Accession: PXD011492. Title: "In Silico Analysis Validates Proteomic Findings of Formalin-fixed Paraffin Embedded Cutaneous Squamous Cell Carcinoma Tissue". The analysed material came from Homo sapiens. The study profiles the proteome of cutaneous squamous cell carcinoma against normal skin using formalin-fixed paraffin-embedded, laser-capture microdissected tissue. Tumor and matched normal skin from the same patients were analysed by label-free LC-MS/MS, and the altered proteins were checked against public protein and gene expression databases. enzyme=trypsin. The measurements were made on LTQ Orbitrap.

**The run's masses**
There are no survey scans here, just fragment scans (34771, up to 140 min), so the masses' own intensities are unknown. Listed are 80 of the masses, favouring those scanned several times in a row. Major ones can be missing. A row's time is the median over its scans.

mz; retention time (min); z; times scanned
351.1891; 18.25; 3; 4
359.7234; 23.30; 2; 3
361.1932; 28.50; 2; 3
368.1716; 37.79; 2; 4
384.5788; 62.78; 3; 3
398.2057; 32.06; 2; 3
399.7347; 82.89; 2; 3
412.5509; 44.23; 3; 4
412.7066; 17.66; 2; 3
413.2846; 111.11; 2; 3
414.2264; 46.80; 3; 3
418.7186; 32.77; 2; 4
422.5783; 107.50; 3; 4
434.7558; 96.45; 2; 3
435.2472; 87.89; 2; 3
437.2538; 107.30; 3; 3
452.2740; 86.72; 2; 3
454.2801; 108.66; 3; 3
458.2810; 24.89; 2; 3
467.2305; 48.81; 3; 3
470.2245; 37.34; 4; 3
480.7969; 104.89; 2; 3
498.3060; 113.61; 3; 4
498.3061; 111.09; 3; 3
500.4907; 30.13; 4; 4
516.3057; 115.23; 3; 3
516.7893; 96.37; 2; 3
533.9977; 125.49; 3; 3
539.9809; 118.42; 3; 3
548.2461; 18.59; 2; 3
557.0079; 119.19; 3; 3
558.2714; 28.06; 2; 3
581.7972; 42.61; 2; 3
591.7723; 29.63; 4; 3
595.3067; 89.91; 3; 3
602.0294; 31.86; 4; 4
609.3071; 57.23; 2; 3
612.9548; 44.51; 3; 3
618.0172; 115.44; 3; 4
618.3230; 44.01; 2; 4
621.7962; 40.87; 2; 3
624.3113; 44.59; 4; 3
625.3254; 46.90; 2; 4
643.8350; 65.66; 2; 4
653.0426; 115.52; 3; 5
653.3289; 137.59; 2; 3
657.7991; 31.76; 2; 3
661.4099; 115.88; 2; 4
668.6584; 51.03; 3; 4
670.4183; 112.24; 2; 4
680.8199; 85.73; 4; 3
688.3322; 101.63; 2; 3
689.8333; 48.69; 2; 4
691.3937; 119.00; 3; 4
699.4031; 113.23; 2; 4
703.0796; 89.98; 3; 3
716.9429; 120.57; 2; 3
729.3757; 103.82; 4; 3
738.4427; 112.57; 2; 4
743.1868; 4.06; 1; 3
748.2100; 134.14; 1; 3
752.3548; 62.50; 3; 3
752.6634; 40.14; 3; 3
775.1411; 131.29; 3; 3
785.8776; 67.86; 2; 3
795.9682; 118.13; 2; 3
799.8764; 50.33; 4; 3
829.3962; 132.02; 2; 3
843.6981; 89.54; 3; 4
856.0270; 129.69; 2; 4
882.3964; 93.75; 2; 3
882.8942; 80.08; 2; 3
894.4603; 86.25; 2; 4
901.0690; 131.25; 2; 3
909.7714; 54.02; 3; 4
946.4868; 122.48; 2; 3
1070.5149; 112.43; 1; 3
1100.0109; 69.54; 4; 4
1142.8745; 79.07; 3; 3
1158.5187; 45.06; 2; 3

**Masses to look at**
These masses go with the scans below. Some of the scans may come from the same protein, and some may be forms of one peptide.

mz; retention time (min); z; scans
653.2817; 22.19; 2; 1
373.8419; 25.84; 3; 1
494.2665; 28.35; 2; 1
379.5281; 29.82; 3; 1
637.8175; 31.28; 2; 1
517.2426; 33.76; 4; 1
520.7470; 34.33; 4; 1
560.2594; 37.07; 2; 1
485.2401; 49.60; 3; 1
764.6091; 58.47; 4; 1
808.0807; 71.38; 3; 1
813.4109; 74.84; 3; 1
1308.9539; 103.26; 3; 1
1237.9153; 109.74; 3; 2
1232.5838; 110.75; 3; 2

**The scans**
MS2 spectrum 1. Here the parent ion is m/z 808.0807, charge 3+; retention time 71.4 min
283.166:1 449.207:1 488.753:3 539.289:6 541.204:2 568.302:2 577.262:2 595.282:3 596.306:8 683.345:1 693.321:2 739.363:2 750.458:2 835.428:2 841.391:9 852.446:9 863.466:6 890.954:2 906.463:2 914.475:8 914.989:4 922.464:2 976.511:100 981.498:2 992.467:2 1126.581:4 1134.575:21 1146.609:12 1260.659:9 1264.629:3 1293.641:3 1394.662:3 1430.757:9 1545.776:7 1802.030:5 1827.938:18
Leading candidate: GPPGSAGAPGKDGLNGLP[Oxidation]GPIGPP[Oxidation]GPR (speculative)
Source protein: Collagen alpha-1(I) chain (COL1A1, P02452), if the peptide is right
Marked peaks:
449.207  b6-H2O
488.753  y10^2
539.289  y5
568.302  PGKDGL internal
577.262  b8-H2O
595.282  b8
596.306  y6
863.466  y9
914.475  y19^2
976.511  y10
992.467  b12
1134.575  y25^2
1146.609  y12
1260.659  y13
1430.757  y15
1545.776  y16
1827.938  y19

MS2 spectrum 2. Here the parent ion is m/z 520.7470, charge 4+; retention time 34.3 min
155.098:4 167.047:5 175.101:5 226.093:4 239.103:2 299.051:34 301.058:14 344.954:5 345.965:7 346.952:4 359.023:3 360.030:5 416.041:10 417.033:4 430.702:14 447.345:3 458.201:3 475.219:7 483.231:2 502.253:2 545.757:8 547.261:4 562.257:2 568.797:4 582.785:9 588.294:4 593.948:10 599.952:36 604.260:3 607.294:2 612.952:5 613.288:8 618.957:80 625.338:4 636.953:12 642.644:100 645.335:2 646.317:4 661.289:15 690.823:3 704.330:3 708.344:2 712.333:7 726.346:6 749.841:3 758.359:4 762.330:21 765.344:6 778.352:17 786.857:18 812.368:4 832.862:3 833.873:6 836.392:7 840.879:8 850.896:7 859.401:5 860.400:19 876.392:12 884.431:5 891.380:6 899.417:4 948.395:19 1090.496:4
Leading candidate: GPAGPQGPRGDK[Methyl]GETGEQGDR (good)
Source protein: Collagen alpha-1(I) chain (COL1A1, P02452)
Marked peaks:
458.201  y4-NH3
475.219  y4
545.757  y10^2
547.261  b7-H2O
599.952  y17^3
604.260  y5
618.957  y18^3
625.338  PRGDK[Methyl]G internal
642.644  y19^3
661.289  y6
749.841  y14-NH3^2
758.359  y14^2
762.330  y7
778.352  y15-NH3^2
786.857  y15^2
850.896  y16^2
891.380  y8
899.417  y17^2
948.395  y9
1090.496  y10

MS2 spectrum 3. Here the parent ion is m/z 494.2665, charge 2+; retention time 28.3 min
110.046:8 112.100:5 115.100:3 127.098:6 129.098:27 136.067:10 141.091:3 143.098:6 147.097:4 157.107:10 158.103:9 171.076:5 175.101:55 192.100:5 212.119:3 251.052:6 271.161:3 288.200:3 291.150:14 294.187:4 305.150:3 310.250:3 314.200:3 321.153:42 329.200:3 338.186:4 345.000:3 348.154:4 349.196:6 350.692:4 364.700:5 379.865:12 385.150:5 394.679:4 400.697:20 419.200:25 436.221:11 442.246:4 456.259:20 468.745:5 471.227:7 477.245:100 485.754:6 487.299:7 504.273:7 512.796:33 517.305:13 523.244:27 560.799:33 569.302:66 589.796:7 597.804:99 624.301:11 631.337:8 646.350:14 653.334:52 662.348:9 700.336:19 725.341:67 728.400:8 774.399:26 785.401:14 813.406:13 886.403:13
Leading candidate: [Carbamidomethyl]-RQEQTLR (speculative)
Source protein: Epiplakin (EPPK1, P58107), if the peptide is right
Marked peaks:
157.107  y1-H2O
288.200  y2
471.227  b3
485.754  precursor-NH3^2
517.305  y4
646.350  y5
700.336  b5
774.399  y6
813.406  b6

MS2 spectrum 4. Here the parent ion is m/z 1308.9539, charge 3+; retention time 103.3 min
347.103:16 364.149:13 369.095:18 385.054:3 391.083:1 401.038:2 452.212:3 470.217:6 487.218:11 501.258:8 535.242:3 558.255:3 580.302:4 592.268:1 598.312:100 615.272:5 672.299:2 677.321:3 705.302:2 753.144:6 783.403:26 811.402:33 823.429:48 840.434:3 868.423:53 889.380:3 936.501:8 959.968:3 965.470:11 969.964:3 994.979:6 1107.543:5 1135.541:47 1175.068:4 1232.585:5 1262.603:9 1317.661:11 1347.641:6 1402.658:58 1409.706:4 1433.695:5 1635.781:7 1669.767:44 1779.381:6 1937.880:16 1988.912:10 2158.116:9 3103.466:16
Leading candidate: GRTGDAGPVGPP[Oxidation]GPP[Oxidation]GP[Oxidation]PGPP[Oxidation]GPPSAGFDFSFLPQPPQEK (speculative); or GRTGDAGPVGPP[Oxidation]GPP[Oxidation]GPP[Oxidation]GP[Oxidation]PGPPSAGFDFSFLPQPPQEK (speculative)
The doubt is over which residue is modified.
Source protein: Collagen alpha-1(I) chain (COL1A1, P02452), if the peptide is right
Marked peaks (top candidate):
487.218  b5
501.258  y4
535.242  PP[Oxidation]GPP[Oxidation]G internal
558.255  b6
580.302  y5-H2O
598.312  y5
615.272  b7
677.321  PQPPQE internal
783.403  a9
811.402  b9
823.429  y7
868.423  b10
936.501  y8
965.470  b11
994.979  y18^2
1107.543  a13
1135.541  b13
1232.585  b14
1317.661  y11
1402.658  b16
1669.767  b19
1988.912  y18

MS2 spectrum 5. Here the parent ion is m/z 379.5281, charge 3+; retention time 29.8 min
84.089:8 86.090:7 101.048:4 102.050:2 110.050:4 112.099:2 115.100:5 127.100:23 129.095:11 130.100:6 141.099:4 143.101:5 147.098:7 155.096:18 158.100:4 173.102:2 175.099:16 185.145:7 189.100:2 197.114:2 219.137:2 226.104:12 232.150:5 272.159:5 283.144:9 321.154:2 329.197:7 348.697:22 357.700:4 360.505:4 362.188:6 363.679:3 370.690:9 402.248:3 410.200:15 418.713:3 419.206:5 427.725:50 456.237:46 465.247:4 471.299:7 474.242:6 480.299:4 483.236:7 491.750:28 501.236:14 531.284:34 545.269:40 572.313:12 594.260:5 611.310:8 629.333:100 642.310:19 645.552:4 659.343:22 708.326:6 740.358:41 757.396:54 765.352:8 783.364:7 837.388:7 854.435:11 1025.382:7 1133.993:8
Leading candidate: GPAGPQGPRGDK (good)
Source protein: Collagen alpha-1(I) chain (COL1A1, P02452)
Marked peaks:
283.144  b4
362.188  b5-H2O
370.690  y7-NH3^2
427.725  y8^2
456.237  y9^2
483.236  y10-NH3^2
491.750  y10^2
531.284  y11-H2O^2
572.313  y5
629.333  y6
740.358  y7-NH3
757.396  y7
854.435  y8

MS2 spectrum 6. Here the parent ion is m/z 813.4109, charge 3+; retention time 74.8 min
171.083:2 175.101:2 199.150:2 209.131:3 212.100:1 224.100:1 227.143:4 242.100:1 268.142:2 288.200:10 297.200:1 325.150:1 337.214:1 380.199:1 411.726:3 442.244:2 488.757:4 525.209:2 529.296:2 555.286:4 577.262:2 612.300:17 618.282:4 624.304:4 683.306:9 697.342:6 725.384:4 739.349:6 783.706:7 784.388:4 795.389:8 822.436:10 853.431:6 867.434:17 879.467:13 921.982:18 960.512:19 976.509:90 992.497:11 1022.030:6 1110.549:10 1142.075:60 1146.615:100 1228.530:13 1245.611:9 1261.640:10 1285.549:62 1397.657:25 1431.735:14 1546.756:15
Leading candidate: GPPGSAGAP[Oxidation]GKDGLNGLPGPIGP[Oxidation]P[Oxidation]GPR (speculative); or GPPGSAGAP[Oxidation]GKDGLNGLPGPIGPP[Oxidation]GP[Oxidation]R (speculative)
The doubt is over which residue is modified.
Source protein: Collagen alpha-1(I) chain (COL1A1, P02452), if the peptide is right
Marked peaks (top candidate):
411.726  y8^2
442.244  y4
488.757  y10^2
555.286  y5
577.262  b8-H2O
612.300  y6
725.384  y7
822.436  y8
879.467  y9
976.509  y10
1022.030  y22^2
1146.615  y12

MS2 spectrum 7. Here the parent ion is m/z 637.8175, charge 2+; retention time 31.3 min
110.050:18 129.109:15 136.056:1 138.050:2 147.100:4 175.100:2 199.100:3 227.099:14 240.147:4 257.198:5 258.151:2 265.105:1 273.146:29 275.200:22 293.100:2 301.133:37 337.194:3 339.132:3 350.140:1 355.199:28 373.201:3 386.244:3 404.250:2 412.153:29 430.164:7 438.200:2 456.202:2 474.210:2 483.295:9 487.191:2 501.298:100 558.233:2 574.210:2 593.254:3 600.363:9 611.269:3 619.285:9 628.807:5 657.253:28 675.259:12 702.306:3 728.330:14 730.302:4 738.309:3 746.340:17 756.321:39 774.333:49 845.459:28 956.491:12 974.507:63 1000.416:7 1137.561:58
Leading candidate: HYEGSTVPEKK (firm)
Source protein: Haptoglobin (HP, P00738)
Marked peaks:
227.099  PE internal
275.200  y2
301.133  b2
386.244  y3-H2O
404.250  y3
412.153  b3-H2O
430.164  b3
483.295  y4-H2O
487.191  b4
501.298  y4
574.210  b5
600.363  y5
628.807  precursor-H2O^2
657.253  b6-H2O
675.259  b6
746.340  a7
756.321  b7-H2O
774.333  b7
845.459  y8
956.491  y9-H2O
974.507  y9
1000.416  b9
1137.561  y10

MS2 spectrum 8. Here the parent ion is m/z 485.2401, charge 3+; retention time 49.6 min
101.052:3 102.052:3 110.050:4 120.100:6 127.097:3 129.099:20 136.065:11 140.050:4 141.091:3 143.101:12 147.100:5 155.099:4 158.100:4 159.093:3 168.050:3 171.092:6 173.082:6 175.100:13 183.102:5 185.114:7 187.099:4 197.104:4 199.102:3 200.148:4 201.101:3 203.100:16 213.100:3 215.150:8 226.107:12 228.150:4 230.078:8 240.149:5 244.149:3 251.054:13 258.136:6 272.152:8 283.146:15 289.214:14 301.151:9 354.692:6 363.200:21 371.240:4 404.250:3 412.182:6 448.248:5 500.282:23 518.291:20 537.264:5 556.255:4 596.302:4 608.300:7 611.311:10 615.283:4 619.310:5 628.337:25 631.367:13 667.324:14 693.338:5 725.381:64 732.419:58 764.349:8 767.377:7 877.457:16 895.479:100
Leading candidate: unknown

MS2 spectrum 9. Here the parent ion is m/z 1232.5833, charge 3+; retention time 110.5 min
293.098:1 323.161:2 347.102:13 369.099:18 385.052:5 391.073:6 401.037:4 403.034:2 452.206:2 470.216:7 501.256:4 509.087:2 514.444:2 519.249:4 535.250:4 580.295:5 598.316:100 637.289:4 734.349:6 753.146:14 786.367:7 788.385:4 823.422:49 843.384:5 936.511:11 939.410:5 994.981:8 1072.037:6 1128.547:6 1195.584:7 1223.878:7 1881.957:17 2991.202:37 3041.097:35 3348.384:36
Leading candidate: TGDAGPVGP[Oxidation]P[Oxidation]GPPGPPGP[Oxidation]PGPPSAGFDFSFLPQPPQEK (speculative); or TGDAGPVGP[Oxidation]PGPP[Oxidation]GPPGP[Oxidation]PGPPSAGFDFSFLPQPPQEK (speculative); or TGDAGPVGP[Oxidation]PGPPGPP[Oxidation]GP[Oxidation]PGPPSAGFDFSFLPQPPQEK (speculative)
The doubt is over which residue is modified.
Source protein: Collagen alpha-1(I) chain (COL1A1, P02452), if the peptide is right
Marked peaks (top candidate):
501.256  y4
535.250  P[Oxidation]P[Oxidation]GPPG internal
580.295  y5-H2O
598.316  y5
637.289  b8-H2O
823.422  y7
936.511  y8
994.981  y18^2
1072.037  y20^2
1128.547  y21^2

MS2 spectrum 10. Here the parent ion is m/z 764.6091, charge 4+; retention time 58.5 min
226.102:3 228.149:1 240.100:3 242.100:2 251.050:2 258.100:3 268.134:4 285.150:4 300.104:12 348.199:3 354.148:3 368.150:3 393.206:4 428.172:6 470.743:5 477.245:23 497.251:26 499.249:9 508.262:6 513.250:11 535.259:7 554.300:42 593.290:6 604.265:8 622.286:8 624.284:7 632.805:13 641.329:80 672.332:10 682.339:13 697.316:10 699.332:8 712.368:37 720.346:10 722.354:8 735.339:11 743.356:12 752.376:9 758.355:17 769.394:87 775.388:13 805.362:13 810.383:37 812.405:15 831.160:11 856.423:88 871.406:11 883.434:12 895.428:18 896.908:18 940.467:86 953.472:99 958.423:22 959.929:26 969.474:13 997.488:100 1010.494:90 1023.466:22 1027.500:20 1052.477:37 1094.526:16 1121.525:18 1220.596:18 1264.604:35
Leading candidate: GHRGFSGLQGPP[Oxidation]GPP[Oxidation]GSP[Oxidation]GEQGPSGASGPAGPR (speculative)
Source protein: Collagen alpha-1(I) chain (COL1A1, P02452), if the peptide is right
Marked peaks:
428.172  P[Oxidation]GEQ internal
470.743  b9^2
477.245  y11^2
499.249  b10^2
554.300  y6
624.284  b6-H2O
632.805  b13^2
641.329  y7
672.332  b14-H2O^2
699.332  b7
712.368  y8
752.376  y9-NH3
769.394  y9
812.405  b8
856.423  y10
940.467  b9
953.472  y11
997.488  b10
1010.494  y12
1023.466  b21^2
1094.526  b11
1121.525  y13-NH3
1264.604  b13

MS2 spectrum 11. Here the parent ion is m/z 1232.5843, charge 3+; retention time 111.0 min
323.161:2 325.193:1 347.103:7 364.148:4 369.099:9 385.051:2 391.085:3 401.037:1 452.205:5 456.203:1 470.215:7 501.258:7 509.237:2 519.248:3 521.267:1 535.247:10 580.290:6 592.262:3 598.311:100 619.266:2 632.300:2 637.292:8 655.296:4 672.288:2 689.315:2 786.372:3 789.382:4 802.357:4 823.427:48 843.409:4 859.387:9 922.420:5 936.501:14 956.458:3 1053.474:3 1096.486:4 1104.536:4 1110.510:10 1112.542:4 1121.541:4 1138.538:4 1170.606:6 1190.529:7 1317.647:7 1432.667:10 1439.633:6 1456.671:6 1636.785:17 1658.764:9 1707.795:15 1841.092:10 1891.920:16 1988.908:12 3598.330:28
Leading candidate: TGDAGPVGPP[Oxidation]GP[Oxidation]P[Oxidation]GPPGPPGPPSAGFDFSFLPQPPQEK (speculative); or TGDAGPVGP[Oxidation]PGPP[Oxidation]GPP[Oxidation]GPPGPPSAGFDFSFLPQPPQEK (speculative)
The doubt is over which residue is modified.
Source protein: Collagen alpha-1(I) chain (COL1A1, P02452), if the peptide is right
Marked peaks (top candidate):
501.258  y4
519.248  P[Oxidation]GPPGP internal
521.267  PVGPP[Oxidation]G internal
535.247  P[Oxidation]P[Oxidation]GPPG internal
598.311  y5
637.292  b8-H2O
655.296  b8
823.427  y7
922.420  b11
936.501  y8
1170.606  y10
1317.647  y11
1456.671  b17
1636.785  y14
1707.795  b20
1891.920  y17
1988.908  b23

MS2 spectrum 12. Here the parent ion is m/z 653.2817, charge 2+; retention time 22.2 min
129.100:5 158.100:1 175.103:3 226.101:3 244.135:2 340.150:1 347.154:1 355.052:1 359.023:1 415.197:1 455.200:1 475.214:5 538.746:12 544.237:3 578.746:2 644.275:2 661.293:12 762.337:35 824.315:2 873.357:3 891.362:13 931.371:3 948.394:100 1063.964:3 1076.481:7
Leading candidate: [Carbamidomethyl]-GDKGETGEQGDR (speculative)
Source protein: Collagen alpha-1(I) chain (COL1A1, P02452), if the peptide is right
Marked peaks:
415.197  b4
538.746  y10^2
544.237  b5
644.275  precursor-H2O^2
661.293  y6
762.337  y7
873.357  y8-H2O
931.371  y9-NH3
948.394  y9
1076.481  y10

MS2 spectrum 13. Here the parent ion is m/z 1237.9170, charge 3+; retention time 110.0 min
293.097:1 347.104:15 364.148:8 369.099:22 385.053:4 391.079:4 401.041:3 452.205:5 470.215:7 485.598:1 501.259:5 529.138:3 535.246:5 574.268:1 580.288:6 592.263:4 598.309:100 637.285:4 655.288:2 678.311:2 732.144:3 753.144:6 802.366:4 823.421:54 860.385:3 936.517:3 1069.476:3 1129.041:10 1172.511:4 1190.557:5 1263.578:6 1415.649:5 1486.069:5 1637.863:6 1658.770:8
Leading candidate: TGDAGPVGP[Oxidation]P[Oxidation]GP[Oxidation]PGPPGPP[Oxidation]GPPSAGFDFSFLPQPPQEK (speculative); or TGDAGPVGP[Oxidation]P[Oxidation]GP[Oxidation]P[Oxidation]GPPGPPGPPSAGFDFSFLPQPPQEK (speculative); or TGDAGPVGP[Oxidation]P[Oxidation]GP[Oxidation]PGPP[Oxidation]GPPGPPSAGFDFSFLPQPPQEK (speculative)
The doubt is over which residue is modified.
Source protein: Collagen alpha-1(I) chain (COL1A1, P02452), if the peptide is right
Marked peaks (top candidate):
501.259  y4
598.309  y5
637.285  b8-H2O
823.421  y7
936.517  y8

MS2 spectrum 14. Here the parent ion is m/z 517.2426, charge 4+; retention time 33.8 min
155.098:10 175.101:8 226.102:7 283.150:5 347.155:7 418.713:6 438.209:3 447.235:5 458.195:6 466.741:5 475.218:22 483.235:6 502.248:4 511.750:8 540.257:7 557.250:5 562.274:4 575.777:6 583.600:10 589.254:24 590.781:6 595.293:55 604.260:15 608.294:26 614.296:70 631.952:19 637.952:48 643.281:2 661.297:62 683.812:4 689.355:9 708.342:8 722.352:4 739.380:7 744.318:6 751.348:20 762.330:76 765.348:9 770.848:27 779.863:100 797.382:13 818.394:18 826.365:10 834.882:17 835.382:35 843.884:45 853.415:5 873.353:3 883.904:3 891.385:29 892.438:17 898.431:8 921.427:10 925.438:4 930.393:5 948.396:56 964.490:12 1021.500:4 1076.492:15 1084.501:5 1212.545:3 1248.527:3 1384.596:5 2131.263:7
Relative to scan 2, this peptide measures about 14.02 Da lighter. Shared peaks include that scan's y4, y5, y6, y7, y8 and y9. Moved by the same mass, divided by the ion's charge: scan 2's y10 to 1076.492, y14^2 to 751.348, y15^2 to 779.863, y16^2 to 843.884, y17^3 to 595.293.
Leading candidate: GPAGPQGPRGDKGETGEQGDR (firm)
Source protein: Collagen alpha-1(I) chain (COL1A1, P02452)
Marked peaks:
458.195  y4-NH3
475.218  y4
595.293  y17^3
604.260  y5
614.296  y18^3
637.952  y19^3
643.281  y6-H2O
661.297  y6
744.318  y7-H2O
751.348  y14^2
762.330  y7
770.848  y15-H2O^2
779.863  y15^2
834.882  y16-H2O^2
835.382  y16-NH3^2
843.884  y16^2
873.353  y8-H2O
883.904  y17-NH3^2
891.385  y8
930.393  y9-H2O
948.396  y9
1076.492  y10
1248.527  y12

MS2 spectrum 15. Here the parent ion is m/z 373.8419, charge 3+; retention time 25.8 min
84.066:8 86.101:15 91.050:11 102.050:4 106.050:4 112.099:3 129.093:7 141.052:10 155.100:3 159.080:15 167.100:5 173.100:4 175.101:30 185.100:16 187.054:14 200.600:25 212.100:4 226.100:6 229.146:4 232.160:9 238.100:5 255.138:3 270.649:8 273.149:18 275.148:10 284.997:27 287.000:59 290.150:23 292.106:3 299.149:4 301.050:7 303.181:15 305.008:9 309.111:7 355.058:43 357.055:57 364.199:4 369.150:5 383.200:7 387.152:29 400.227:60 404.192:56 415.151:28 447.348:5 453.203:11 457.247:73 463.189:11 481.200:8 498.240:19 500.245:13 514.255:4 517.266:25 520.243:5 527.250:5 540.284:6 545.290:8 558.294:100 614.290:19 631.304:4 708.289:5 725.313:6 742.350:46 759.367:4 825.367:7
Leading candidate: QTMQNLNDR (firm)
Source protein: Keratin, type I cytoskeletal 24 (KRT24, Q2M2I5) (or a close relative)
Marked peaks:
212.100  b2-H2O
290.150  y2
387.152  y3-NH3
404.192  y3
500.245  y4-NH3
517.266  y4
614.290  y5-NH3
631.304  y5
742.350  y6-NH3
759.367  y6

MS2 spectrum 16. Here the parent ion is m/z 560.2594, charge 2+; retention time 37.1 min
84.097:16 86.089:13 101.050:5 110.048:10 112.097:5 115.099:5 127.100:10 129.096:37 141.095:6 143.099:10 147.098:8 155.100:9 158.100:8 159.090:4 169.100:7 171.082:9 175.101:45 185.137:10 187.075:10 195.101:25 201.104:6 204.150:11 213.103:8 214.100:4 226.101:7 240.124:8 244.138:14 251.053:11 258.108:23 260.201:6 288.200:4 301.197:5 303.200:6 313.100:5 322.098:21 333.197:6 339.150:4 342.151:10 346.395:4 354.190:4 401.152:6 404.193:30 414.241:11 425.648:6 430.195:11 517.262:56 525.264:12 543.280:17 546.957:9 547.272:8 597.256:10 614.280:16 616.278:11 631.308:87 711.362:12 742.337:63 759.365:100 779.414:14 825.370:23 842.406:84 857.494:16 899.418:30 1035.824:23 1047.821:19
Same neutral mass as scan 15, at another charge, but 11 min later. Shared peaks include that scan's y3, y5 and y6.
Leading candidate: QTMQNLNDR (good)
Source protein: Keratin, type I cytoskeletal 24 (KRT24, Q2M2I5) (or a close relative)
Marked peaks:
404.193  y3
614.280  y5-NH3
631.308  y5
742.337  y6-NH3
759.365  y6

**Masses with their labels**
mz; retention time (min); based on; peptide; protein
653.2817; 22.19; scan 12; [Carbamidomethyl]-GDKGETGEQGDR (only a guess); COL1A1, if the peptide is right
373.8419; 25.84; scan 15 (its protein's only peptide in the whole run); QTMQNLNDR; KRT24 (or a close relative) (rests on one peptide)
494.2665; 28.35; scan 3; [Carbamidomethyl]-RQEQTLR (only a guess); EPPK1, if the peptide is right
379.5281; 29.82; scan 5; GPAGPQGPRGDK; COL1A1
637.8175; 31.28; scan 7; HYEGSTVPEKK; HP
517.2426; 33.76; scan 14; GPAGPQGPRGDKGETGEQGDR; COL1A1
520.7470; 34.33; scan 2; GPAGPQGPRGDK[Methyl]GETGEQGDR; COL1A1
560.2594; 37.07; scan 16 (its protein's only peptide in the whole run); QTMQNLNDR; KRT24 (or a close relative) (rests on one peptide)
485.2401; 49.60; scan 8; unassigned; -
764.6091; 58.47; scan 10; GHRGFSGLQGPP[Oxidation]GPP[Oxidation]GSP[Oxidation]GEQGPSGASGPAGPR (only a guess); COL1A1, if the peptide is right
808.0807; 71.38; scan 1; GPPGSAGAPGKDGLNGLP[Oxidation]GPIGPP[Oxidation]GPR (only a guess); COL1A1, if the peptide is right
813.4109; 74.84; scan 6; GPPGSAGAP[Oxidation]GKDGLNGLPGPIGP[Oxidation]P[Oxidation]GPR (only a guess); COL1A1, if the peptide is right
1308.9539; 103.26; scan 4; GRTGDAGPVGPP[Oxidation]GPP[Oxidation]GP[Oxidation]PGPP[Oxidation]GPPSAGFDFSFLPQPPQEK (only a guess); COL1A1, if the peptide is right
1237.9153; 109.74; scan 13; TGDAGPVGP[Oxidation]P[Oxidation]GP[Oxidation]PGPPGPP[Oxidation]GPPSAGFDFSFLPQPPQEK (only a guess); COL1A1, if the peptide is right
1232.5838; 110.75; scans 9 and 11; TGDAGPVGPP[Oxidation]GP[Oxidation]P[Oxidation]GPPGPPGPPSAGFDFSFLPQPPQEK (only a guess); COL1A1, if the peptide is right

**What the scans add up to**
- Scans 2, 5 and 14: 2 peptides of Collagen alpha-1(I) chain (COL1A1, P02452). These scans cover residues 1085-1105 of its 1464 residues. Scans 1, 4, 6, 9, 10, 11, 12 and 13 may belong here too.